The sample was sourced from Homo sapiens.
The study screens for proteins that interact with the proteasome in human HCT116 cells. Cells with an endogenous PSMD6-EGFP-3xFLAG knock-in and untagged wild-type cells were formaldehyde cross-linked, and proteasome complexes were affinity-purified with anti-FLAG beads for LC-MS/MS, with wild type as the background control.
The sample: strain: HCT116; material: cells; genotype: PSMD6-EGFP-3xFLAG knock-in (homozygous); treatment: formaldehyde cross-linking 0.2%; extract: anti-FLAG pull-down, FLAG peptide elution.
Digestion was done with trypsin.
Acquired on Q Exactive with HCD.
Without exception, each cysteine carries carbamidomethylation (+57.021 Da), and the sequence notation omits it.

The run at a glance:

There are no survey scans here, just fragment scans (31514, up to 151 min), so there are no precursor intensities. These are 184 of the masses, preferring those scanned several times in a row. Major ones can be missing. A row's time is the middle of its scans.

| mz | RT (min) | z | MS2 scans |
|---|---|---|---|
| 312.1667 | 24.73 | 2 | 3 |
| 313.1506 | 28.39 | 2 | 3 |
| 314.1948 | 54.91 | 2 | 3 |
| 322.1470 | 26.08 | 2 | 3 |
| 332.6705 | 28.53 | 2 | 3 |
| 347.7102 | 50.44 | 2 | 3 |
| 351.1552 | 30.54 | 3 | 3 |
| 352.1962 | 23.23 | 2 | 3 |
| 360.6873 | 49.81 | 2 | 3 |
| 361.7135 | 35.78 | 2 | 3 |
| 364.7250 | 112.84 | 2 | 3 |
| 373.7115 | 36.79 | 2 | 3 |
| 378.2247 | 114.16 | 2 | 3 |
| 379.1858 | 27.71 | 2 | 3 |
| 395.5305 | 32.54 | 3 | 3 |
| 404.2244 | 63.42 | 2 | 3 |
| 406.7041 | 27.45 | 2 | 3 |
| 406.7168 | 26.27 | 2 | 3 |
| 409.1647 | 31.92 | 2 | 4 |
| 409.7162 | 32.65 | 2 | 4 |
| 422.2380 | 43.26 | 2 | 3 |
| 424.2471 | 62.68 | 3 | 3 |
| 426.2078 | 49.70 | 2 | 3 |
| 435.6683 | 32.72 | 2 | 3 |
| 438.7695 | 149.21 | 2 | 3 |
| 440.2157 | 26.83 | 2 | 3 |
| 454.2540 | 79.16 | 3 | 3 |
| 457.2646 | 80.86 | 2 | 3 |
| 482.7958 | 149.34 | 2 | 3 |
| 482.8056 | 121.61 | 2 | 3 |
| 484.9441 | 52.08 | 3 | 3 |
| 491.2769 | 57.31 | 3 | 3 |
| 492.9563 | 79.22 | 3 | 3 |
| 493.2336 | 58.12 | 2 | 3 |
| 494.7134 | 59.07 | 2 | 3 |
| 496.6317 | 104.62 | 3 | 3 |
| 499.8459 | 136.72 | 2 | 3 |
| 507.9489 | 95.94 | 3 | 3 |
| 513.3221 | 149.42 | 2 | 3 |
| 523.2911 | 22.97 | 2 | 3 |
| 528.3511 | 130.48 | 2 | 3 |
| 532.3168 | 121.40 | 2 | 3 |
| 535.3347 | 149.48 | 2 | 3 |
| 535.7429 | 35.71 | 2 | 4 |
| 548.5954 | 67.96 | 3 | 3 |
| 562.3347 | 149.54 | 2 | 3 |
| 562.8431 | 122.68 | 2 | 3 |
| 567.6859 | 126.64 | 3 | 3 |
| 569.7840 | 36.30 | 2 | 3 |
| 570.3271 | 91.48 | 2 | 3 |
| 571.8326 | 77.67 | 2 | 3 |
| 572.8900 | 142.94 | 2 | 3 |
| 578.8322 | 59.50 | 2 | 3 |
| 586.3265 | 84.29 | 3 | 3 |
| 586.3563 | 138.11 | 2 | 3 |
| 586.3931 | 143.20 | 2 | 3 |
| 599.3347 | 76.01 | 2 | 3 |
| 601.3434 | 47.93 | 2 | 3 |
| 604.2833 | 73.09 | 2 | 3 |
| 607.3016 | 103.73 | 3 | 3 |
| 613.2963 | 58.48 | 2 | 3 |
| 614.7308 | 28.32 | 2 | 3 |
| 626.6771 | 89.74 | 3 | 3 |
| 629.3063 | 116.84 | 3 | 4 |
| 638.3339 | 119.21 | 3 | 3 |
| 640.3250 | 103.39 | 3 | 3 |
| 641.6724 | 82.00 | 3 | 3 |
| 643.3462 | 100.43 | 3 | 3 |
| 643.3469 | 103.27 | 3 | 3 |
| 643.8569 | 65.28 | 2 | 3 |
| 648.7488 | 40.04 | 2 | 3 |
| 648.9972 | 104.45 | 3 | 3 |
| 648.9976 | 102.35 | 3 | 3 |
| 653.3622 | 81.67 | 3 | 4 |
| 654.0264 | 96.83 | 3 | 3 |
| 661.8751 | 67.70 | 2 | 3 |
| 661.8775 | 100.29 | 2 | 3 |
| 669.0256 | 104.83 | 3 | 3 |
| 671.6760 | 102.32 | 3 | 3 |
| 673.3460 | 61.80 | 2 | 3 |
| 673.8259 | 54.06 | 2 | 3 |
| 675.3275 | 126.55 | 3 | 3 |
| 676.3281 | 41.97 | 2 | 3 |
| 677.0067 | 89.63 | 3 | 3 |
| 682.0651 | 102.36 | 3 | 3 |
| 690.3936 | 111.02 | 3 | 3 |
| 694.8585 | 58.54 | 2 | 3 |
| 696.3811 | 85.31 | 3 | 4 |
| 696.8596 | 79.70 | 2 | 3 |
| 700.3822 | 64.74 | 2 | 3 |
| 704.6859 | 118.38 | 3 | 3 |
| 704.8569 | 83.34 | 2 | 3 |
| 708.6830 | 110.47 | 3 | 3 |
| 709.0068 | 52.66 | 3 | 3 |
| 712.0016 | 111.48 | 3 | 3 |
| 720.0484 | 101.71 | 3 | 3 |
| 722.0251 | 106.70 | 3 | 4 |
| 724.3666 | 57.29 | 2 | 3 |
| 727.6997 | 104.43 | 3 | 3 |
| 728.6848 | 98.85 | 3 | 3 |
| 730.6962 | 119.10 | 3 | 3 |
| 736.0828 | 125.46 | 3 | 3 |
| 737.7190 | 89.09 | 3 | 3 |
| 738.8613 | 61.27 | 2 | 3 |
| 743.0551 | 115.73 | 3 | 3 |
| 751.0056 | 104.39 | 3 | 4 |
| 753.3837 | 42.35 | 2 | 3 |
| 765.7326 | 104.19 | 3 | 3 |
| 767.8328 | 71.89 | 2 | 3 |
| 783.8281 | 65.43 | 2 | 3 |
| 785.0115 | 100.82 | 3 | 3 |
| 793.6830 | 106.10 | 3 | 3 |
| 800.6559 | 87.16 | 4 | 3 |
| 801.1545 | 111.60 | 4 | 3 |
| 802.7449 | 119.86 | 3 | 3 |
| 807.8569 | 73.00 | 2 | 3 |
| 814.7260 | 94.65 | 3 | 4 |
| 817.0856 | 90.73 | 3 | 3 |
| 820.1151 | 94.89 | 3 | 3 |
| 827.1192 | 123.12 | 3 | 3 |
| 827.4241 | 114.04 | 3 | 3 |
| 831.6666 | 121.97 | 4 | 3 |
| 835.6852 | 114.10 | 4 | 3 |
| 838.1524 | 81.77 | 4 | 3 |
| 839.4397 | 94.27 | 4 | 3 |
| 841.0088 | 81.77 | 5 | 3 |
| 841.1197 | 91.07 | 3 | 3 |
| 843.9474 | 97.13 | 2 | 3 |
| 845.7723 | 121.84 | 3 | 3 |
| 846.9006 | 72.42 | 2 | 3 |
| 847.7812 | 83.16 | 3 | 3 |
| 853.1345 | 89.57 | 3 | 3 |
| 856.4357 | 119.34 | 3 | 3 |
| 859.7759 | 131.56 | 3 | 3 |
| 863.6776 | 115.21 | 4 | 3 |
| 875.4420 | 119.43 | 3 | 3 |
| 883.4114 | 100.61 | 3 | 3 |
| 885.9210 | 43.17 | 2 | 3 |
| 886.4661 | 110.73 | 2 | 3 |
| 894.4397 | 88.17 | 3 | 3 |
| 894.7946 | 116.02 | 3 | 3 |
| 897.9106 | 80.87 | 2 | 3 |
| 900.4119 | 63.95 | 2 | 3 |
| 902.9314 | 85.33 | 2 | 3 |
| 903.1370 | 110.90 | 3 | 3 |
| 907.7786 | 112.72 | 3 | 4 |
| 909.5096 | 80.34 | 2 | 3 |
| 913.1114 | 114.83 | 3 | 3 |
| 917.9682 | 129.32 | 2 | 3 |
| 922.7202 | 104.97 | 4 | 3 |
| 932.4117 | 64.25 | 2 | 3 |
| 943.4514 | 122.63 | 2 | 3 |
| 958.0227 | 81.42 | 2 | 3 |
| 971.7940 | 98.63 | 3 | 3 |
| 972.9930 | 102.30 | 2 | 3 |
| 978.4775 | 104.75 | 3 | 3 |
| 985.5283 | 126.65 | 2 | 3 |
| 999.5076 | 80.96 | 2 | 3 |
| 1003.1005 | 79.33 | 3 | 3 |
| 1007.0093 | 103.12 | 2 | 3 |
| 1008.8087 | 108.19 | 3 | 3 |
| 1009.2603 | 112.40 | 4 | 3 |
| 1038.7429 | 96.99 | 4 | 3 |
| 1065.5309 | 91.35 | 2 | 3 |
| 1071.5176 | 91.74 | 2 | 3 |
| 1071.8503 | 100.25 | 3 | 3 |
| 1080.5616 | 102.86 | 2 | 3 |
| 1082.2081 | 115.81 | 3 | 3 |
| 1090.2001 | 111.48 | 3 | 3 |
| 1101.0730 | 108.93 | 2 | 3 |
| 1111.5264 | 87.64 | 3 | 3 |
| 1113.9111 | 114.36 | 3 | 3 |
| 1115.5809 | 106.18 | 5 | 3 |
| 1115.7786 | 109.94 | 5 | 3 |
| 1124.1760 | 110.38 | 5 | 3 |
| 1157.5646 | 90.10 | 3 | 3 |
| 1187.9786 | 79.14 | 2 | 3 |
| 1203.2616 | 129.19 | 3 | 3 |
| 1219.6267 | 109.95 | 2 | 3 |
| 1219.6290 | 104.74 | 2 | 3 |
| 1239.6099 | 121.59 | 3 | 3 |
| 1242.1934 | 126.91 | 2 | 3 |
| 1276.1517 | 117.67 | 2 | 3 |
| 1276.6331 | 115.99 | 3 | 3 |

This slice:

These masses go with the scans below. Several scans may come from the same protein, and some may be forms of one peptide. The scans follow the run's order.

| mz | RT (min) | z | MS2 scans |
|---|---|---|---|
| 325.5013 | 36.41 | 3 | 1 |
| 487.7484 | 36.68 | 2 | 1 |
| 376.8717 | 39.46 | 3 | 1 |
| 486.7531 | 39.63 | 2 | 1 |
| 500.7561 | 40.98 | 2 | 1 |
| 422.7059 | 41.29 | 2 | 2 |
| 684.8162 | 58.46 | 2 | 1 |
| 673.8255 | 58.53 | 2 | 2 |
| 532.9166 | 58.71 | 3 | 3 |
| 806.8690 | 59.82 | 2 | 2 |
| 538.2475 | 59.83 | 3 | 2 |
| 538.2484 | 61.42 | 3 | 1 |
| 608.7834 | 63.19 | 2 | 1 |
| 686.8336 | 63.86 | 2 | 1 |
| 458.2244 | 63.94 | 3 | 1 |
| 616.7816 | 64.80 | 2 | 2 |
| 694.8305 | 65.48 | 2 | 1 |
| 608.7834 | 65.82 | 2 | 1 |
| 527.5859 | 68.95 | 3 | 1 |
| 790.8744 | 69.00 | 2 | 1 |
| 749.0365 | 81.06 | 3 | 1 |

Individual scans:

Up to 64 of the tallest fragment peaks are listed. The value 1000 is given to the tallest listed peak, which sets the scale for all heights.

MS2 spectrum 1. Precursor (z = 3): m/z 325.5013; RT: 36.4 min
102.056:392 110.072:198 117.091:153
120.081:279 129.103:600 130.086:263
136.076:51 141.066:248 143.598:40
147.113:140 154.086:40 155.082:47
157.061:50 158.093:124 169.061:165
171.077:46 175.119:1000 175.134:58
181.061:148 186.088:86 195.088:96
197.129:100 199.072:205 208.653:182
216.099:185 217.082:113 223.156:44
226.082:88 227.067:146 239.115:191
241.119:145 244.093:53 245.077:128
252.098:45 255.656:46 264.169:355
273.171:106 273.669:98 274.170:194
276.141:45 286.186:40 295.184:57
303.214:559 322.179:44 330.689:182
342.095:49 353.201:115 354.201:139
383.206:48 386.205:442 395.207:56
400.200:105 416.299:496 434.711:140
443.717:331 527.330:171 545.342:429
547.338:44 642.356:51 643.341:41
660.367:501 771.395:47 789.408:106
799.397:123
Proposed peptide: ANEDELKR
Est. probability: 99%
From: 26S proteasome non-ATPase regulatory subunit 6 (PSMD6, Q15008)
Peak identities: 102.06 -> immonium E, 143.60 -> y2-NH3²⁺, 158.09 -> a2, 169.06 -> b2-NH3, 175.12 -> y1, 186.09 -> b2, 208.65 -> y3²⁺, 216.10 -> int NE-CO, 217.08 -> int ED-CO, 226.08 -> int NE-H2O, 227.07 -> int ED-H2O, 244.09 -> int NE, 245.08 -> int ED, 264.17 -> y4-H2O²⁺, 273.17 -> y4²⁺, 286.19 -> y2-NH3, 303.21 -> y2, 322.18 -> y5-NH3²⁺, 330.69 -> y5²⁺, 386.21 -> y6-H2O²⁺, 395.21 -> y6²⁺, 416.30 -> y3, 443.72 -> y7-NH3²⁺, 527.33 -> y4-H2O, 545.34 -> y4, 642.36 -> y5-H2O, 643.34 -> y5-NH3, 660.37 -> y5, 771.40 -> y6-H2O, 789.41 -> y6

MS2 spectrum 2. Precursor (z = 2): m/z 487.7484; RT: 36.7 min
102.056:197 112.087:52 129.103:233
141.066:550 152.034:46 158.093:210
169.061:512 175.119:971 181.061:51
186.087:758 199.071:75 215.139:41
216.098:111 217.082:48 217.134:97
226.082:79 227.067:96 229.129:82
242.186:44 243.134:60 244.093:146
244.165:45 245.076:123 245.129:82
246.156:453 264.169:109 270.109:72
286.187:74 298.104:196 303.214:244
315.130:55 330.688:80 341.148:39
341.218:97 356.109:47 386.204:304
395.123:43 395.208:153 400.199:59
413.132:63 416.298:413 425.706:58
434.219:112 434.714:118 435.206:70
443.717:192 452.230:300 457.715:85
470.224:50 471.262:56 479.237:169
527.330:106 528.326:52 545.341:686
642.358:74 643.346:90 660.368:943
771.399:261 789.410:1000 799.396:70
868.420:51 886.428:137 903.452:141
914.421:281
The same neutral mass as scan 1, in a different charge state and at about the same time. Recurring here: scan 1's y1, y2, y3, y4, y5, y5²⁺, y6 and y6²⁺.
Proposed peptide: ANEDELKR
Est. probability: 99%
From: 26S proteasome non-ATPase regulatory subunit 6 (PSMD6, Q15008)
Peak identities: 102.06 -> immonium E, 112.09 -> immonium R-NH3, 158.09 -> a2, 169.06 -> b2-NH3, 175.12 -> y1, 186.09 -> b2, 215.14 -> int EL-CO, 216.10 -> int NE-CO, 217.08 -> int ED-CO, 226.08 -> int NE-H2O, 227.07 -> int ED-H2O, 242.19 -> int LK, 243.13 -> int EL, 244.09 -> int NE, 245.08 -> int ED, 264.17 -> y4-H2O²⁺, 286.19 -> y2-NH3, 298.10 -> b3-NH3, 303.21 -> y2, 315.13 -> b3, 330.69 -> y5²⁺, 386.20 -> y6-H2O²⁺, 395.21 -> y6²⁺, 413.13 -> b4-NH3, 416.30 -> y3, 443.72 -> y7-NH3²⁺, 452.23 -> y7²⁺, 479.24 -> precursor-NH3²⁺, 527.33 -> y4-H2O, 545.34 -> y4, 642.36 -> y5-H2O, 643.35 -> y5-NH3, 660.37 -> y5, 771.40 -> y6-H2O, 789.41 -> y6, 886.43 -> y7-NH3, 903.45 -> y7

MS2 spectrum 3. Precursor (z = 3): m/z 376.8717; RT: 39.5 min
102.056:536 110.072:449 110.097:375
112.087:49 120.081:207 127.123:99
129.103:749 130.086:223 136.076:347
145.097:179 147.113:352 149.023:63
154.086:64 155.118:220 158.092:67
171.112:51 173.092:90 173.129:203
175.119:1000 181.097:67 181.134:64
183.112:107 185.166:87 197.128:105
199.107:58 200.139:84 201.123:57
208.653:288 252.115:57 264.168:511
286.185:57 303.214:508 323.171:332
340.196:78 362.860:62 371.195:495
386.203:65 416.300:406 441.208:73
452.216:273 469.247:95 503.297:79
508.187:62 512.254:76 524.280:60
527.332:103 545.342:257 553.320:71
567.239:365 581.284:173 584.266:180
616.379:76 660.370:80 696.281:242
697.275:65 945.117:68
Proposed peptide: [Delta:H(2)C(2)]-KANEDELKR
Est. probability: 35%
Other contenders: other, 65%
From: 26S proteasome non-ATPase regulatory subunit 6 (PSMD6, Q15008), if the peptide is right
Peak identities: 102.06 -> immonium E, 112.09 -> immonium R-NH3, 127.12 -> a1, 155.12 -> b1, 158.09 -> y1-NH3, 175.12 -> y1, 200.14 -> y3-NH3²⁺, 208.65 -> y3²⁺, 264.17 -> y4-H2O²⁺, 286.19 -> y2-NH3, 303.21 -> y2, 323.17 -> b3-NH3, 340.20 -> b3, 371.20 -> precursor-NH3³⁺, 386.20 -> y6-H2O²⁺, 416.30 -> y3, 452.22 -> b4-NH3, 469.25 -> b4, 527.33 -> y4-H2O, 545.34 -> y4, 567.24 -> b5-NH3, 584.27 -> b5, 660.37 -> y5, 696.28 -> b6-NH3

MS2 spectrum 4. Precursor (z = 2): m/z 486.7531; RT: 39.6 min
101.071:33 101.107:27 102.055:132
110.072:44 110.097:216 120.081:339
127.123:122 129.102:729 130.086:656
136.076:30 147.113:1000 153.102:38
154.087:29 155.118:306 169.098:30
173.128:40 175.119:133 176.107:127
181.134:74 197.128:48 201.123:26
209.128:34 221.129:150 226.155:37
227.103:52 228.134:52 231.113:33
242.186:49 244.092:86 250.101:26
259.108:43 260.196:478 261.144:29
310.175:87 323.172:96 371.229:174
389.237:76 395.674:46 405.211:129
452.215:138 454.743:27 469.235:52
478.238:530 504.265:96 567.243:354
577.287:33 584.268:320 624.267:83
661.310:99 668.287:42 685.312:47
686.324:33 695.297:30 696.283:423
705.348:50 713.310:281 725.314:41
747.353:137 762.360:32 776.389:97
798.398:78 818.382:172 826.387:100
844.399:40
Proposed peptide: [Delta:H(2)C(2)]-KANEDELK
Est. probability: 90%
From: 26S proteasome non-ATPase regulatory subunit 6 (PSMD6, Q15008)
Peak identities: 101.11 -> immonium K, 102.06 -> immonium E, 127.12 -> a1, 129.10 -> y1-H2O, 130.09 -> y1-NH3, 147.11 -> y1, 155.12 -> b1, 209.13 -> b2-NH3, 226.16 -> b2, 242.19 -> y2-H2O, 244.09 -> int NE, 260.20 -> y2, 323.17 -> b3-NH3, 371.23 -> y3-H2O, 389.24 -> y3, 452.22 -> b4-NH3, 469.24 -> b4, 478.24 -> precursor-NH3²⁺, 504.27 -> y4, 567.24 -> b5-NH3, 584.27 -> b5, 685.31 -> a6, 695.30 -> b6-H2O, 696.28 -> b6-NH3, 713.31 -> b6, 747.35 -> y6, 798.40 -> a7, 818.38 -> y7, 826.39 -> b7

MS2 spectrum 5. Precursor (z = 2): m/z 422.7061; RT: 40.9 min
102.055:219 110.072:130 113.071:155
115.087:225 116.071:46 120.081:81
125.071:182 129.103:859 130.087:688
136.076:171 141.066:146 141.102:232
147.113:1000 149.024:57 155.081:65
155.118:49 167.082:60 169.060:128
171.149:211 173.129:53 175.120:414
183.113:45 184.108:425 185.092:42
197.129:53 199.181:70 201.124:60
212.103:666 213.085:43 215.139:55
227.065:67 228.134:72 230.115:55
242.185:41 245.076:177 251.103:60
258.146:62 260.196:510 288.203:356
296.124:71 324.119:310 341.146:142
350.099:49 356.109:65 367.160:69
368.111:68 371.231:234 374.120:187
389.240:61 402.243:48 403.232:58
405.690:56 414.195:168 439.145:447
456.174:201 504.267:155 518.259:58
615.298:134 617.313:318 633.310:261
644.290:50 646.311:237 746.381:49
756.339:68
Relative to scan 4, the neutral mass is about 128.09 Da lighter. Shared peaks include scan 4's y1, y2, y3 and y4. Moved by the same mass: that scan's b4 to 341.15 (b3 here), b5 to 456.17 (b4 here).
Proposed peptide: [Delta:H(2)C(2)]-ANEDELK
Est. probability: 85%
Other contenders: other, 15%
From: 26S proteasome non-ATPase regulatory subunit 6 (PSMD6, Q15008) (or a close relative)
Peak identities: 102.06 -> immonium E, 129.10 -> y1-H2O, 130.09 -> y1-NH3, 147.11 -> y1, 184.11 -> a2, 212.10 -> b2, 227.07 -> int ED-H2O, 242.19 -> y2-H2O, 245.08 -> int ED, 260.20 -> y2, 324.12 -> b3-NH3, 341.15 -> b3, 356.11 -> int EDE-H2O, 371.23 -> y3-H2O, 374.12 -> int EDE, 389.24 -> y3, 414.20 -> precursor-NH3²⁺, 439.15 -> b4-NH3, 456.17 -> b4, 504.27 -> y4, 615.30 -> y5-H2O, 633.31 -> y5

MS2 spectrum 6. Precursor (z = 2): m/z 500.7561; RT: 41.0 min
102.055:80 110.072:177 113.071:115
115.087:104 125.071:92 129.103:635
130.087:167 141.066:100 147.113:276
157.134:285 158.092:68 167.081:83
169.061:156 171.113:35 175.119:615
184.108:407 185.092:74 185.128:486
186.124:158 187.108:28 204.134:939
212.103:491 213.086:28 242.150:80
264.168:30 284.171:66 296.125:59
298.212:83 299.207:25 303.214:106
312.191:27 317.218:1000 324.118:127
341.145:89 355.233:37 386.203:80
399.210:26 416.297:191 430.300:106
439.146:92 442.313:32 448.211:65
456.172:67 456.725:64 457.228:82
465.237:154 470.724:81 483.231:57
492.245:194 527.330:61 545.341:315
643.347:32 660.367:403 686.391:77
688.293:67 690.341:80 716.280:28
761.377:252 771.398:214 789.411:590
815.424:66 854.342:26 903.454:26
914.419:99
Compared with scan 2, the neutral mass is about 26.02 Da heavier. Recurring here: that scan's y1, y2, y3, y4, y5, y6 and y7. Moved by the same mass: that scan's b2 to 212.10, b3 to 341.15.
Proposed peptide: [Delta:H(2)C(2)]-ANEDELKR
Est. probability: 75%
Other contenders: other, 25%
From: 26S proteasome non-ATPase regulatory subunit 6 (PSMD6, Q15008), if the peptide is right
Peak identities: 102.06 -> immonium E, 158.09 -> y1-NH3, 175.12 -> y1, 184.11 -> a2, 212.10 -> b2, 264.17 -> y4-H2O²⁺, 303.21 -> y2, 324.12 -> b3-NH3, 341.15 -> b3, 386.20 -> y6-H2O²⁺, 416.30 -> y3, 439.15 -> b4-NH3, 456.17 -> b4, 492.25 -> precursor-NH3²⁺, 527.33 -> y4-H2O, 545.34 -> y4, 643.35 -> y5-NH3, 660.37 -> y5, 771.40 -> y6-H2O, 789.41 -> y6, 903.45 -> y7

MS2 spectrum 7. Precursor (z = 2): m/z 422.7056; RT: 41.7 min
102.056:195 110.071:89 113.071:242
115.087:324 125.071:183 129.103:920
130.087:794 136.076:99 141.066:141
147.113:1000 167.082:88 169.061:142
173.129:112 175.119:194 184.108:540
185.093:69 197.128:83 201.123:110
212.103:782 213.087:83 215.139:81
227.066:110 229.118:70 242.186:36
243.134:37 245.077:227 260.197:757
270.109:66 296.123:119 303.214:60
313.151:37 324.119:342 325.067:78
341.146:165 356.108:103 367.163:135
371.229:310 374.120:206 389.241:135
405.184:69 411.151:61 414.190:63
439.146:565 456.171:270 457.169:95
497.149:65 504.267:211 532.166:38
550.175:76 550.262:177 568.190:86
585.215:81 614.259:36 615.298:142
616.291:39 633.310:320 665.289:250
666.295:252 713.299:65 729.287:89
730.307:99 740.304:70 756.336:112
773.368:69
The same precursor as scan 5. Recurring here: scan 5's b2, b3, b4, y1, y2, y3, y4 and y5.
Proposed peptide: [Delta:H(2)C(2)]-ANEDELK
Est. probability: 60%
Other contenders: other, 40%
From: 26S proteasome non-ATPase regulatory subunit 6 (PSMD6, Q15008) (or a close relative), if the peptide is right
Peak identities: 102.06 -> immonium E, 129.10 -> y1-H2O, 130.09 -> y1-NH3, 147.11 -> y1, 184.11 -> a2, 212.10 -> b2, 215.14 -> int EL-CO, 227.07 -> int ED-H2O, 242.19 -> y2-H2O, 243.13 -> int EL, 245.08 -> int ED, 260.20 -> y2, 313.15 -> a3, 324.12 -> b3-NH3, 341.15 -> b3, 356.11 -> int EDE-H2O, 371.23 -> y3-H2O, 374.12 -> int EDE, 389.24 -> y3, 414.19 -> precursor-NH3²⁺, 439.15 -> b4-NH3, 456.17 -> b4, 504.27 -> y4, 568.19 -> b5-NH3, 585.22 -> b5, 615.30 -> y5-H2O, 633.31 -> y5

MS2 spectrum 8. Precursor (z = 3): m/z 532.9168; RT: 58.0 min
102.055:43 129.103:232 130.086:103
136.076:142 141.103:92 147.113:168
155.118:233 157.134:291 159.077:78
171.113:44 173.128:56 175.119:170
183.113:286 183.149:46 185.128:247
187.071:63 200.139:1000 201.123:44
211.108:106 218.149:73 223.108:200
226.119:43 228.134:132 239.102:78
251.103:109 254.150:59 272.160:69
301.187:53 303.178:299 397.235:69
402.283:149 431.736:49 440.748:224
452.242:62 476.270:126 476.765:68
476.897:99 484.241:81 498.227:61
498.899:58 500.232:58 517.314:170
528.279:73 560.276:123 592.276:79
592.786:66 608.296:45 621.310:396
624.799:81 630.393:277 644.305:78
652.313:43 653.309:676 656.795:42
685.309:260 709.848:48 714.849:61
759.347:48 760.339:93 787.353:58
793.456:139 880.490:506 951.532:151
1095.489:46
Proposed peptide: NLGESEIRDAM[Oxidation]M[Oxidation]AK
Est. probability: 90%
From: 26S proteasome non-ATPase regulatory subunit 6 (PSMD6, Q15008)
Peak identities: 102.06 -> immonium E, 129.10 -> y1-H2O, 130.09 -> y1-NH3, 147.11 -> y1, 200.14 -> a2, 201.12 -> y2-NH3, 211.11 -> b2-NH3, 218.15 -> y2, 228.13 -> b2, 301.19 -> y3-CH4SO, 452.24 -> y8-CH4SO²⁺, 484.24 -> y8²⁺, 560.28 -> y10-CH4SO²⁺, 592.28 -> y10²⁺, 624.80 -> y11-CH4SO²⁺, 653.31 -> y12-CH4SO²⁺, 656.80 -> y11²⁺, 685.31 -> y12²⁺
Probable co-eluting peptide: LASYLDKVR (2+, m/z 532.81): 175.12 -> y1, 185.13 -> b2, 272.16 -> b3, 402.28 -> y3, 630.39 -> y5, 793.46 -> y6, 880.49 -> y7, 951.53 -> y8

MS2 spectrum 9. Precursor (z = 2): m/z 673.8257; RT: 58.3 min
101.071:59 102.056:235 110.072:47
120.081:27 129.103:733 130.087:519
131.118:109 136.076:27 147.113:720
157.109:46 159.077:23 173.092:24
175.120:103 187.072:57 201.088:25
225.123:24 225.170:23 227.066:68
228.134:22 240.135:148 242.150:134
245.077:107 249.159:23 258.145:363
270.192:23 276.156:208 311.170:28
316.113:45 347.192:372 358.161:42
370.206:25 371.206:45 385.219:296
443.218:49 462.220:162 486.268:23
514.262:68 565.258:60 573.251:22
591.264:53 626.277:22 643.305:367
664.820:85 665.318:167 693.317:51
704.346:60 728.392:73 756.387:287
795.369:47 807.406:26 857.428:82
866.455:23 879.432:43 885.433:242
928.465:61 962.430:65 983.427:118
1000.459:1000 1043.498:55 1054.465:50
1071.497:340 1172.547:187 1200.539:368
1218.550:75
Proposed peptide: RLDEELEDAEK
Est. probability: 99%
From: 26S proteasome non-ATPase regulatory subunit 6 (PSMD6, Q15008)
Peak identities: 102.06 -> immonium E, 129.10 -> y1-H2O, 130.09 -> y1-NH3, 147.11 -> y1, 159.08 -> int DA-CO, 173.09 -> int AE-CO, 187.07 -> int DA, 201.09 -> int AE, 227.07 -> int DE-H2O, 245.08 -> int DE, 258.15 -> y2-H2O, 270.19 -> b2, 276.16 -> y2, 316.11 -> int EDA, 347.19 -> y3, 358.16 -> int LDE, 385.22 -> b3, 443.22 -> b7²⁺, 462.22 -> y4, 486.27 -> a4, 514.26 -> b4, 573.25 -> y5-H2O, 591.26 -> y5, 626.28 -> b5-NH3, 643.31 -> b5, 664.82 -> precursor-H2O²⁺, 665.32 -> precursor-NH3²⁺, 704.35 -> y6, 728.39 -> a6, 756.39 -> b6, 885.43 -> b7, 962.43 -> y8, 983.43 -> b8-NH3, 1000.46 -> b8, 1043.50 -> a9, 1054.47 -> b9-NH3, 1071.50 -> b9, 1172.55 -> a10, 1200.54 -> b10

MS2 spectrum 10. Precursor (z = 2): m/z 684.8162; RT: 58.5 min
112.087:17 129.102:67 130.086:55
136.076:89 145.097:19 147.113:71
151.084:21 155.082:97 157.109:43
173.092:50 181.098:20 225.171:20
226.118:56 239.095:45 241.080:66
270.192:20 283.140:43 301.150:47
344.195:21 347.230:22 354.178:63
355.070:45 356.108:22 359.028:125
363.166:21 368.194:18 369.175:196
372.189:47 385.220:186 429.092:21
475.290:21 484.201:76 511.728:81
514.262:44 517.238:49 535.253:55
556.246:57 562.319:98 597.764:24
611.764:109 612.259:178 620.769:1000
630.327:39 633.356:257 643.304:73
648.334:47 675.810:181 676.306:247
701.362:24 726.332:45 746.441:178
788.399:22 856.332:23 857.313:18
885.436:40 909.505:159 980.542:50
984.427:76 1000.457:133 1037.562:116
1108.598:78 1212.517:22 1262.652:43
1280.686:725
Relative to scan 9, the neutral mass is about 21.98 Da heavier. Recurring here: that scan's b2, b3, b4, b5, b7, b8 and y1. Moved by the same mass: that scan's y3 to 369.18, y4 to 484.20, y6 to 726.33.
Proposed peptide: RLDEELEDAEK plus a sodium ion in place of a proton (+21.982 Da), site not determined
Est. probability: 90%
From: 26S proteasome non-ATPase regulatory subunit 6 (PSMD6, Q15008)
Peak identities: 112.09 -> immonium R-NH3, 129.10 -> y1-H2O, 130.09 -> y1-NH3, 147.11 -> y1, 270.19 -> b2, 368.19 -> b3-NH3, 369.18 -> y3, 385.22 -> b3, 484.20 -> y4, 514.26 -> b4, 597.76 -> y10-H2O²⁺, 611.76 -> b10²⁺, 643.30 -> b5, 675.81 -> precursor-H2O²⁺, 676.31 -> precursor-NH3²⁺, 726.33 -> y6, 885.44 -> b7, 1000.46 -> b8, 1212.52 -> y10

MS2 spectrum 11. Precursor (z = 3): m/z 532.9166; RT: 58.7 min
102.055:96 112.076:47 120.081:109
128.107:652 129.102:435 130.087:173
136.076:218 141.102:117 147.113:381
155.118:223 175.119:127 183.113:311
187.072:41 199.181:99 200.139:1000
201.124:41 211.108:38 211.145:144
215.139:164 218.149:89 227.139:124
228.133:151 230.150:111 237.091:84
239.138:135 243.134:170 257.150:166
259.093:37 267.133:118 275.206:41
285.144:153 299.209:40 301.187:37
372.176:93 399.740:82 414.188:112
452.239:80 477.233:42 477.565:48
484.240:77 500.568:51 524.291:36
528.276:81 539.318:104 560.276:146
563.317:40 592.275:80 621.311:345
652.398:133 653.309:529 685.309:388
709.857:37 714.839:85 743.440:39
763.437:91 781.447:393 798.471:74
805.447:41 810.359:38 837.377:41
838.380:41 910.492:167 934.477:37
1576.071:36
Proposed peptide: NLGESEIRDAM[Dioxidation]MAK
Est. probability: 25%
Other contenders: NLGESEIRDAMM[Dioxidation]AK, 10%; other, 65%
From: 26S proteasome non-ATPase regulatory subunit 6 (PSMD6, Q15008), if the peptide is right
Peak identities under the best match: 102.06 -> immonium E, 129.10 -> y1-H2O, 130.09 -> y1-NH3, 147.11 -> y1, 200.14 -> a2, 201.12 -> y2-NH3, 211.11 -> b2-NH3, 218.15 -> y2, 228.13 -> b2, 484.24 -> y8²⁺, 592.28 -> y10²⁺, 685.31 -> y12²⁺

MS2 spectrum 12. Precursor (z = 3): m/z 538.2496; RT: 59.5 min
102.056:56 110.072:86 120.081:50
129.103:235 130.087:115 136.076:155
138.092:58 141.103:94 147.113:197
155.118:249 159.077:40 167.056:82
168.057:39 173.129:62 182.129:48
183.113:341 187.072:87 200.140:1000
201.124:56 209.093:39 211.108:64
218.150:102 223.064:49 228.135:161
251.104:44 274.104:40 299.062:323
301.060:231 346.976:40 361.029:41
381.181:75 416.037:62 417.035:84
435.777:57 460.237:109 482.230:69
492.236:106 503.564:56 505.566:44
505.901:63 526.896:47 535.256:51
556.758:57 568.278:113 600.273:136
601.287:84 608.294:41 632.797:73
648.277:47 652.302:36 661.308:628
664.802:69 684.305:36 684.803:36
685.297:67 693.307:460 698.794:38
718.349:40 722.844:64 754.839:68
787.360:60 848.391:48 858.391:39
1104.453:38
Compared with scan 8, this peptide measures about 16.00 Da heavier. The peaks in common include scan 8's b2, y1 and y2. Shifted by that mass, divided by the ion's charge: scan 8's y8²⁺ to 492.24, y10²⁺ to 600.27, y11²⁺ to 664.80, y12²⁺ to 693.31.
Proposed peptide: NLGESEIRDAM[Oxidation]M[Dioxidation]AK
Est. probability: 90%
From: 26S proteasome non-ATPase regulatory subunit 6 (PSMD6, Q15008)
Peak identities: 102.06 -> immonium E, 129.10 -> y1-H2O, 130.09 -> y1-NH3, 147.11 -> y1, 200.14 -> a2, 201.12 -> y2-NH3, 211.11 -> b2-NH3, 218.15 -> y2, 228.14 -> b2, 274.10 -> int GES, 381.18 -> y3, 460.24 -> y8-CH4SO²⁺, 492.24 -> y8²⁺, 535.26 -> y5-CH4SO, 556.76 -> y9²⁺, 568.28 -> y10-CH4SO²⁺, 600.27 -> y10²⁺, 632.80 -> y11-CH4SO²⁺, 661.31 -> y12-CH4SO²⁺, 664.80 -> y11²⁺, 684.31 -> y12-H2O²⁺, 684.80 -> y12-H2O²⁺ isotope, 693.31 -> y12²⁺

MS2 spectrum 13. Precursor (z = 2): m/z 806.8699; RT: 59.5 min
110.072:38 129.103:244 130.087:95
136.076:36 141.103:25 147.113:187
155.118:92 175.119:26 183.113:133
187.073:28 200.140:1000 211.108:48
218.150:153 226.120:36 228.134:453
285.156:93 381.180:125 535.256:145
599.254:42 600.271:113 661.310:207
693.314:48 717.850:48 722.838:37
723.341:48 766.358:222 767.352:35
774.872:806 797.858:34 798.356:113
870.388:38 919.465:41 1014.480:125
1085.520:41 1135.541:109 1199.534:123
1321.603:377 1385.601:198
Same neutral mass as scan 12, in a different charge state and at about the same time. Shared peaks include that scan's b2, y1, y2, y3, y10²⁺ and y12²⁺.
Proposed peptide: NLGESEIRDAM[Oxidation]M[Dioxidation]AK
Est. probability: 90%
From: 26S proteasome non-ATPase regulatory subunit 6 (PSMD6, Q15008)
Peak identities: 129.10 -> y1-H2O, 130.09 -> y1-NH3, 147.11 -> y1, 187.07 -> int GE, 200.14 -> a2, 211.11 -> b2-NH3, 218.15 -> y2, 228.13 -> b2, 285.16 -> b3, 381.18 -> y3, 535.26 -> y5-CH4SO, 599.25 -> y5, 600.27 -> y10²⁺, 661.31 -> y12-CH4SO²⁺, 693.31 -> y12²⁺, 774.87 -> precursor-CH4SO²⁺, 797.86 -> precursor-H2O²⁺, 798.36 -> precursor-NH3²⁺, 870.39 -> y7, 919.47 -> y8-CH4SO, 1014.48 -> b9, 1085.52 -> b10, 1135.54 -> y10-CH4SO, 1199.53 -> y10, 1321.60 -> y12-CH4SO, 1385.60 -> y12

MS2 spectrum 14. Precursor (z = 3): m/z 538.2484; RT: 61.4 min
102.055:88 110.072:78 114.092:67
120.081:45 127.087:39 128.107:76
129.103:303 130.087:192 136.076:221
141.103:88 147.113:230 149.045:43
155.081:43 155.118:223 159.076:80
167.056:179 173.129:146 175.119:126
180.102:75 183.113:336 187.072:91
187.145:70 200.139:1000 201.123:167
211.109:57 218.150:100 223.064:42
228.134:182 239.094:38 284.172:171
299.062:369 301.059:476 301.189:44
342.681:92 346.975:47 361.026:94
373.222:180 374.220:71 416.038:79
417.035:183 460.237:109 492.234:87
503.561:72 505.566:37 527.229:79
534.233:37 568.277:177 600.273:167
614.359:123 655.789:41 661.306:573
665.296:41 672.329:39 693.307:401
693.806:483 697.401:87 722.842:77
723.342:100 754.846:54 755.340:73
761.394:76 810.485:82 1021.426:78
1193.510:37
Proposed peptide: NLGESEIRDAM[Dioxidation]M[Oxidation]AK
Est. probability: 35%
Other contenders: other, 65%
From: 26S proteasome non-ATPase regulatory subunit 6 (PSMD6, Q15008), if the peptide is right
Peak identities: 102.06 -> immonium E, 129.10 -> y1-H2O, 130.09 -> y1-NH3, 147.11 -> y1, 200.14 -> a2, 201.12 -> y2-NH3, 211.11 -> b2-NH3, 218.15 -> y2, 228.13 -> b2, 301.19 -> y3-CH4SO, 460.24 -> y8-CH4SO²⁺, 492.23 -> y8²⁺, 568.28 -> y10-CH4SO²⁺, 600.27 -> y10²⁺, 655.79 -> y11-H2O²⁺, 661.31 -> y12-CH4SO²⁺, 693.31 -> y12²⁺, 693.81 -> y12²⁺ isotope

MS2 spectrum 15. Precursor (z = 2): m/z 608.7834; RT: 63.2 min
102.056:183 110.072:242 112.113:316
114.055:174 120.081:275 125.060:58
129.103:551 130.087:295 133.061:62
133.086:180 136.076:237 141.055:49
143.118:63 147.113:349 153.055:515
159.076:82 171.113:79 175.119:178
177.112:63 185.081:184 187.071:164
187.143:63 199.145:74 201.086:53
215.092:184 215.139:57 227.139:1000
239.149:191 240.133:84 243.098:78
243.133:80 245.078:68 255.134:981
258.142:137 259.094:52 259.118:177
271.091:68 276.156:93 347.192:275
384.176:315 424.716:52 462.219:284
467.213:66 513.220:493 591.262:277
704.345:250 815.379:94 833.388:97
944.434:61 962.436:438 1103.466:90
Against scan 9, the neutral mass is about 130.08 Da lighter. Shared peaks include scan 9's y1, y2, y3, y4, y5, y6 and y8. Shifted by that mass: scan 9's b3 to 255.13 (b2 here), b4 to 384.18 (b3 here), b5 to 513.22 (b4 here).
Proposed peptide: [Delta:H(2)C(2)]-LDEELEDAEK
Est. probability: 85%
Other contenders: other, 15%
From: 26S proteasome non-ATPase regulatory subunit 6 (PSMD6, Q15008)
Peak identities: 102.06 -> immonium E, 112.11 -> a1, 129.10 -> y1-H2O, 130.09 -> y1-NH3, 147.11 -> y1, 159.08 -> int DA-CO, 187.07 -> int DA, 201.09 -> int AE, 215.14 -> int EL-CO, 227.14 -> a2, 243.13 -> int EL, 245.08 -> int DE, 255.13 -> b2, 258.14 -> y2-H2O, 259.09 -> int EE, 276.16 -> y2, 347.19 -> y3, 384.18 -> b3, 462.22 -> y4, 513.22 -> b4, 591.26 -> y5, 704.35 -> y6, 815.38 -> y7-H2O, 833.39 -> y7, 962.44 -> y8

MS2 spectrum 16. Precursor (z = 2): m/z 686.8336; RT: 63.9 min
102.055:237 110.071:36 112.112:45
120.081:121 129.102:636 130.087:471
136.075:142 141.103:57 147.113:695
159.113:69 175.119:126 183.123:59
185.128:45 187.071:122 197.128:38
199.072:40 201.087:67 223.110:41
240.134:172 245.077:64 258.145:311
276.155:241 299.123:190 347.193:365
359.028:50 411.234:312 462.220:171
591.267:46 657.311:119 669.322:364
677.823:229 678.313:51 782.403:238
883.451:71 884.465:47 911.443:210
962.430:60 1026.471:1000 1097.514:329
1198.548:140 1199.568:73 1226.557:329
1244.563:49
Against scan 9, this peptide measures about 26.02 Da heavier. The peaks in common include that scan's y1, y2, y3, y4, y5 and y8. Moved by the same mass: that scan's b3 to 411.23, b5 to 669.32, b6 to 782.40, b7 to 911.44, b8 to 1026.47.
Proposed peptide: [Delta:H(2)C(2)]-RLDEELEDAEK
Est. probability: 85%
Other contenders: other, 15%
From: 26S proteasome non-ATPase regulatory subunit 6 (PSMD6, Q15008)
Peak identities: 102.06 -> immonium E, 129.10 -> y1-H2O, 130.09 -> y1-NH3, 147.11 -> y1, 183.12 -> b1, 187.07 -> int DA, 201.09 -> int AE, 245.08 -> int DE, 258.15 -> y2-H2O, 276.16 -> y2, 347.19 -> y3, 411.23 -> b3, 462.22 -> y4, 591.27 -> y5, 669.32 -> b5, 677.82 -> precursor-H2O²⁺, 678.31 -> precursor-NH3²⁺, 782.40 -> b6, 883.45 -> a7, 911.44 -> b7, 962.43 -> y8, 1026.47 -> b8, 1097.51 -> b9, 1226.56 -> b10

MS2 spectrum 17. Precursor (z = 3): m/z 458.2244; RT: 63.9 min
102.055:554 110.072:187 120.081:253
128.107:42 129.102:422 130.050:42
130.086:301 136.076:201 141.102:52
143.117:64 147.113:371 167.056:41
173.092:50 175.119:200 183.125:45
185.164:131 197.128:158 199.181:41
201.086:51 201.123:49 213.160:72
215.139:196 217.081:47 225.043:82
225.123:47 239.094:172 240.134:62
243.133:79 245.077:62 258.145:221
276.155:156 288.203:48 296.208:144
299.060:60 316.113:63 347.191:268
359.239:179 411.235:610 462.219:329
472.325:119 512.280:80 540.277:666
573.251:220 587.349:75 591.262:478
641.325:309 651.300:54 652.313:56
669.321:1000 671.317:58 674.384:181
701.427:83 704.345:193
The same neutral mass as scan 16, at another charge and at about the same time. The peaks in common include scan 16's b1, b3, b5, y1, y2, y3, y4 and y5.
Proposed peptide: [Delta:H(2)C(2)]-RLDEELEDAEK
Est. probability: 85%
Other contenders: other, 15%
From: 26S proteasome non-ATPase regulatory subunit 6 (PSMD6, Q15008)
Peak identities: 102.06 -> immonium E, 129.10 -> y1-H2O, 130.09 -> y1-NH3, 147.11 -> y1, 173.09 -> int AE-CO, 183.13 -> b1, 201.09 -> int AE, 215.14 -> int EL-CO, 217.08 -> int DE-CO, 225.12 -> int EL-H2O, 243.13 -> int EL, 245.08 -> int DE, 258.15 -> y2-H2O, 276.16 -> y2, 296.21 -> b2, 316.11 -> int EDA, 347.19 -> y3, 411.24 -> b3, 462.22 -> y4, 512.28 -> a4, 540.28 -> b4, 573.25 -> y5-H2O, 591.26 -> y5, 641.33 -> a5, 669.32 -> b5, 704.35 -> y6

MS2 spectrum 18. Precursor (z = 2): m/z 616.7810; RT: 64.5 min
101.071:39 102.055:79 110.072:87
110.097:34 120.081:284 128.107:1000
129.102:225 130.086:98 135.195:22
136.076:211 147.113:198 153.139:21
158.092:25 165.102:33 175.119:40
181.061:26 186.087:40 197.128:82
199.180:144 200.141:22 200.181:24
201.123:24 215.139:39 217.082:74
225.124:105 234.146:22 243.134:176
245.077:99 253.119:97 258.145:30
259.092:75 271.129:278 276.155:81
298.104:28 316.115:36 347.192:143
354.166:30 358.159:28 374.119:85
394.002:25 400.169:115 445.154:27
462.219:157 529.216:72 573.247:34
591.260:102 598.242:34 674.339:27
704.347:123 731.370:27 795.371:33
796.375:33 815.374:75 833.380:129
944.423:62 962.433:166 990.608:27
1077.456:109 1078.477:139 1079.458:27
Compared with scan 15, this peptide measures about 16.00 Da heavier. The peaks in common include scan 15's y1, y2, y3, y4, y5, y6, y7 and y8. Moved by the same mass: scan 15's b2 to 271.13, b3 to 400.17, b4 to 529.22.
Proposed peptide: [Acetyl]-LDEELEDAEK
Est. probability: 85%
Other contenders: other, 15%
From: 26S proteasome non-ATPase regulatory subunit 6 (PSMD6, Q15008)
Peak identities: 102.06 -> immonium E, 128.11 -> a1, 129.10 -> y1-H2O, 130.09 -> y1-NH3, 147.11 -> y1, 217.08 -> int DE-CO, 243.13 -> a2, 245.08 -> int DE, 253.12 -> b2-H2O, 258.15 -> y2-H2O, 259.09 -> int EE, 271.13 -> b2, 276.16 -> y2, 298.10 -> int EDA-H2O, 316.12 -> int EDA, 347.19 -> y3, 358.16 -> int LED, 374.12 -> int DEE, 400.17 -> b3, 445.15 -> int EDAE, 462.22 -> y4, 529.22 -> b4, 573.25 -> y5-H2O, 591.26 -> y5, 704.35 -> y6, 815.37 -> y7-H2O, 833.38 -> y7, 944.42 -> y8-H2O, 962.43 -> y8, 1077.46 -> y9

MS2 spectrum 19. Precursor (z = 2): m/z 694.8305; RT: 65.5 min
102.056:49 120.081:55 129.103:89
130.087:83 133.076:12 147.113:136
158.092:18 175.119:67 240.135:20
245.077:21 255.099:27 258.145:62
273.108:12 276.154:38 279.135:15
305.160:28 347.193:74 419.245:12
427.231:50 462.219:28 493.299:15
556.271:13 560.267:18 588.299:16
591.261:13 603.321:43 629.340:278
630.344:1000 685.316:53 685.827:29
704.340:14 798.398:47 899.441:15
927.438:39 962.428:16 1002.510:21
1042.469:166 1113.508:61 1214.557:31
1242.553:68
Compared with scan 9, this peptide measures about 42.01 Da heavier. Shared peaks include scan 9's y1, y2, y3, y4, y5, y6 and y8. Shifted by that mass: that scan's b3 to 427.23, b4 to 556.27, b5 to 685.32, b6 to 798.40, b7 to 927.44.
Proposed peptide: [Acetyl]-RLDEELEDAEK
Est. probability: 75%
Other contenders: other, 25%
From: 26S proteasome non-ATPase regulatory subunit 6 (PSMD6, Q15008), if the peptide is right
Peak identities: 102.06 -> immonium E, 129.10 -> y1-H2O, 130.09 -> y1-NH3, 147.11 -> y1, 258.15 -> y2-H2O, 276.15 -> y2, 347.19 -> y3, 427.23 -> b3, 462.22 -> y4, 556.27 -> b4, 591.26 -> y5, 685.32 -> b5, 685.83 -> precursor-H2O²⁺, 704.34 -> y6, 798.40 -> b6, 899.44 -> a7, 927.44 -> b7, 962.43 -> y8, 1042.47 -> b8, 1113.51 -> b9, 1214.56 -> a10, 1242.55 -> b10

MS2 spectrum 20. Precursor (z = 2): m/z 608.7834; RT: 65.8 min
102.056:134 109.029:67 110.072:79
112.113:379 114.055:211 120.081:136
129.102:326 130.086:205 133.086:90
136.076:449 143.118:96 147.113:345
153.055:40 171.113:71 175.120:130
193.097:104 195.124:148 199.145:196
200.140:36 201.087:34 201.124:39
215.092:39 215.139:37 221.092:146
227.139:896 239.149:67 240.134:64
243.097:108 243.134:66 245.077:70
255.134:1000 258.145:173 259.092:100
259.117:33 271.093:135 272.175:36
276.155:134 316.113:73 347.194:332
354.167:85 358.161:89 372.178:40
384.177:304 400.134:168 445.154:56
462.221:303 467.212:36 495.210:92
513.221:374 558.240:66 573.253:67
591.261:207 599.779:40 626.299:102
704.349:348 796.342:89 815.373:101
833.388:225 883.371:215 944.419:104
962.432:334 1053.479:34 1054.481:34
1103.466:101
The same precursor as scan 15, but 3 min later. The peaks in common include that scan's y1, y2, y3, y4, y5, y6, y7 and y8.
Proposed peptide: [Delta:H(2)C(2)]-LDEELEDAEK
Est. probability: 85%
Other contenders: other, 15%
From: 26S proteasome non-ATPase regulatory subunit 6 (PSMD6, Q15008)
Peak identities: 102.06 -> immonium E, 112.11 -> a1, 129.10 -> y1-H2O, 130.09 -> y1-NH3, 147.11 -> y1, 201.09 -> int AE, 215.14 -> int EL-CO, 227.14 -> a2, 243.13 -> int EL, 245.08 -> int DE, 255.13 -> b2, 258.15 -> y2-H2O, 259.09 -> int EE, 276.16 -> y2, 316.11 -> int EDA, 347.19 -> y3, 354.17 -> int EEL-H2O, 358.16 -> int LED, 372.18 -> int EEL, 384.18 -> b3, 445.15 -> int EDAE, 462.22 -> y4, 495.21 -> b4-H2O, 513.22 -> b4, 573.25 -> y5-H2O, 591.26 -> y5, 599.78 -> precursor-H2O²⁺, 626.30 -> b5, 704.35 -> y6, 815.37 -> y7-H2O, 833.39 -> y7, 944.42 -> y8-H2O, 962.43 -> y8

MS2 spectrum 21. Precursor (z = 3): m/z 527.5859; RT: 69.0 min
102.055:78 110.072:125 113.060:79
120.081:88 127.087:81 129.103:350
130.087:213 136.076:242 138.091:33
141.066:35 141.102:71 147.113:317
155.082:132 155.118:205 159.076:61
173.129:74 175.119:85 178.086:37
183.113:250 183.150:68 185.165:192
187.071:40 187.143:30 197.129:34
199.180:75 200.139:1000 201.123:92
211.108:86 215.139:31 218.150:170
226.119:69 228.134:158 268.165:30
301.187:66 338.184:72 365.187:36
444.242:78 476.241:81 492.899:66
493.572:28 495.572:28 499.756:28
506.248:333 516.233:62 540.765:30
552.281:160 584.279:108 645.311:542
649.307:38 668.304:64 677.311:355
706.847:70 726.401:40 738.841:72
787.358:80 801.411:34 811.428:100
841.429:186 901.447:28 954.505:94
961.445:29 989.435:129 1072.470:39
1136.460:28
Against scan 8, this peptide measures about 15.99 Da lighter. Recurring here: that scan's b2, y1 and y2. Moved by the same mass, divided by the ion's charge: that scan's y8²⁺ to 476.24, y10²⁺ to 584.28, y12²⁺ to 677.31.
Proposed peptide: NLGESEIRDAMM[Oxidation]AK
Est. probability: 80%
Other contenders: NLGESEIRDAM[Oxidation]MAK, 15%
From: 26S proteasome non-ATPase regulatory subunit 6 (PSMD6, Q15008)
Peak identities under the best match: 102.06 -> immonium E, 129.10 -> y1-H2O, 130.09 -> y1-NH3, 147.11 -> y1, 200.14 -> a2, 201.12 -> y2-NH3, 211.11 -> b2-NH3, 218.15 -> y2, 228.13 -> b2, 301.19 -> y3-CH4SO, 365.19 -> y3, 444.24 -> y8-CH4SO²⁺, 476.24 -> y8²⁺, 540.77 -> y9²⁺, 552.28 -> y10-CH4SO²⁺, 584.28 -> y10²⁺, 645.31 -> y12-CH4SO²⁺, 668.30 -> y12-H2O²⁺, 677.31 -> y12²⁺

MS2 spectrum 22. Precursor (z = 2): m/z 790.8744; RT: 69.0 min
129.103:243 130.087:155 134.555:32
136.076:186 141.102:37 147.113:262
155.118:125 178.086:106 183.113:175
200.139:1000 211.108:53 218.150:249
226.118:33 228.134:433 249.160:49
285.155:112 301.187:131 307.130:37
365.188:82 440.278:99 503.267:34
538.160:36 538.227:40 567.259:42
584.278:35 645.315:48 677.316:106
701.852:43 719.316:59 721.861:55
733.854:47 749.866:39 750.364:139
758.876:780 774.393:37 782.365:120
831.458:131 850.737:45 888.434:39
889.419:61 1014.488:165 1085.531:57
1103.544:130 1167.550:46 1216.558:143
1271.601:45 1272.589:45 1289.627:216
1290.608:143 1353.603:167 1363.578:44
Compared with scan 8, the neutral mass is about 15.99 Da lighter. Shared peaks include that scan's b2, y1 and y2. Shifted by that mass, divided by the ion's charge: that scan's y10²⁺ to 584.28, y12²⁺ to 677.32.
Proposed peptide: NLGESEIRDAMM[Oxidation]AK
Est. probability: 95%
From: 26S proteasome non-ATPase regulatory subunit 6 (PSMD6, Q15008)
Peak identities: 129.10 -> y1-H2O, 130.09 -> y1-NH3, 147.11 -> y1, 200.14 -> a2, 211.11 -> b2-NH3, 218.15 -> y2, 228.13 -> b2, 285.16 -> b3, 301.19 -> y3-CH4SO, 365.19 -> y3, 503.27 -> y5-CH4SO, 567.26 -> y5, 584.28 -> y10²⁺, 645.32 -> y12-CH4SO²⁺, 677.32 -> y12²⁺, 701.85 -> y13-CH4SO²⁺, 733.85 -> y13²⁺, 758.88 -> precursor-CH4SO²⁺, 774.39 -> y7-CH4SO, 782.37 -> precursor-NH3²⁺, 1014.49 -> b9, 1085.53 -> b10, 1167.55 -> y10, 1216.56 -> b11, 1353.60 -> y12

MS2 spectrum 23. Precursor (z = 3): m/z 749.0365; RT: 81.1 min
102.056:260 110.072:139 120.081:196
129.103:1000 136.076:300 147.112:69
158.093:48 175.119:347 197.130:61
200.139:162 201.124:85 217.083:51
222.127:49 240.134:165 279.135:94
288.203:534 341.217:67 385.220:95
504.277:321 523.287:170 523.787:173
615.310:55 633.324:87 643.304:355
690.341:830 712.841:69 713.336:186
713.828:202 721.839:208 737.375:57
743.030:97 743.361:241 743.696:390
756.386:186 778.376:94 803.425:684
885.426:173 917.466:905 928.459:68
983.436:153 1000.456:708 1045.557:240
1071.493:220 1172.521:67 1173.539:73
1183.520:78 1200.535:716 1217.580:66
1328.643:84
Relative to scan 9, the neutral mass is about 898.45 Da heavier. The peaks in common include that scan's b3, b5, b6, b7, b8, b9 and b10. Shifted by that mass: that scan's y1 to 1045.56 (y9 here).
Proposed peptide: RLDEELEDAEKNLGESEIR
Est. probability: 99%
From: 26S proteasome non-ATPase regulatory subunit 6 (PSMD6, Q15008)
Peak identities: 102.06 -> immonium E, 158.09 -> y1-NH3, 175.12 -> y1, 217.08 -> int ES, 288.20 -> y2, 385.22 -> b3, 504.28 -> y4, 523.29 -> y9²⁺, 523.79 -> y9²⁺ isotope, 615.31 -> y5-H2O, 633.32 -> y5, 643.30 -> b5, 690.34 -> y6, 712.84 -> b12-H2O²⁺, 721.84 -> b12²⁺, 743.03 -> precursor-H2O³⁺, 743.36 -> precursor-NH3³⁺, 743.70 -> precursor-NH3³⁺ isotope, 756.39 -> b6, 778.38 -> b13²⁺, 803.43 -> y7, 885.43 -> b7, 917.47 -> y8, 983.44 -> b8-NH3, 1000.46 -> b8, 1045.56 -> y9, 1071.49 -> b9, 1183.52 -> b10-NH3, 1200.54 -> b10, 1328.64 -> b11

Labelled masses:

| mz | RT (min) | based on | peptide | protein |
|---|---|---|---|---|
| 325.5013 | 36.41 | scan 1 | ANEDELKR | PSMD6 |
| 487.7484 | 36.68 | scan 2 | ANEDELKR | PSMD6 |
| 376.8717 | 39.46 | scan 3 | [Delta:H(2)C(2)]-KANEDELKR (only a guess) | PSMD6, if the peptide is right |
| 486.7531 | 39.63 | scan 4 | [Delta:H(2)C(2)]-KANEDELK | PSMD6 |
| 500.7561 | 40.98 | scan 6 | [Delta:H(2)C(2)]-ANEDELKR (uncertain) | PSMD6, if the peptide is right |
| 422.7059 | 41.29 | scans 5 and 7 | [Delta:H(2)C(2)]-ANEDELK | PSMD6 (or a close relative) |
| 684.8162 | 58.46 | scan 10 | RLDEELEDAEK, carrying a sodium ion in place of a proton (+21.982 Da) at an undetermined site | PSMD6 |
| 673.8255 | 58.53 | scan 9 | RLDEELEDAEK | PSMD6 |
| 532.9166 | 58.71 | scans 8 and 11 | NLGESEIRDAM[Oxidation]M[Oxidation]AK | PSMD6 |
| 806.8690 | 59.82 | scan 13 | NLGESEIRDAM[Oxidation]M[Dioxidation]AK | PSMD6 |
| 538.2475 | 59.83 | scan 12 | NLGESEIRDAM[Oxidation]M[Dioxidation]AK | PSMD6 |
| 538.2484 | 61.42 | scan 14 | NLGESEIRDAM[Dioxidation]M[Oxidation]AK (only a guess) | PSMD6, if the peptide is right |
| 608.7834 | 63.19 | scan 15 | [Delta:H(2)C(2)]-LDEELEDAEK | PSMD6 |
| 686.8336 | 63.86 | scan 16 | [Delta:H(2)C(2)]-RLDEELEDAEK | PSMD6 |
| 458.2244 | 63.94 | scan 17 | [Delta:H(2)C(2)]-RLDEELEDAEK | PSMD6 |
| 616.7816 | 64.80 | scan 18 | [Acetyl]-LDEELEDAEK | PSMD6 |
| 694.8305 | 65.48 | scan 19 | [Acetyl]-RLDEELEDAEK (uncertain) | PSMD6, if the peptide is right |
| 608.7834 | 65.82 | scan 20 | [Delta:H(2)C(2)]-LDEELEDAEK | PSMD6 |
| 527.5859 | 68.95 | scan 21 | NLGESEIRDAMM[Oxidation]AK (site uncertain) | PSMD6 |
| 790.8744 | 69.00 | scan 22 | NLGESEIRDAMM[Oxidation]AK | PSMD6 |
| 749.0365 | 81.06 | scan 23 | RLDEELEDAEKNLGESEIR | PSMD6 |

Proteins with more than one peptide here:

- Scans 1, 2, 4, 5, 8, 9, 10, 12, 13, 15, 16, 17, 18, 20, 21, 22 and 23: 7 peptides of 26S proteasome non-ATPase regulatory subunit 6 (PSMD6, Q15008). These scans cover residues 75-107 of its 389 residues. 1 of the peptides could also come from a close relative. Scans 3, 6, 7, 11, 14 and 19 may belong here too.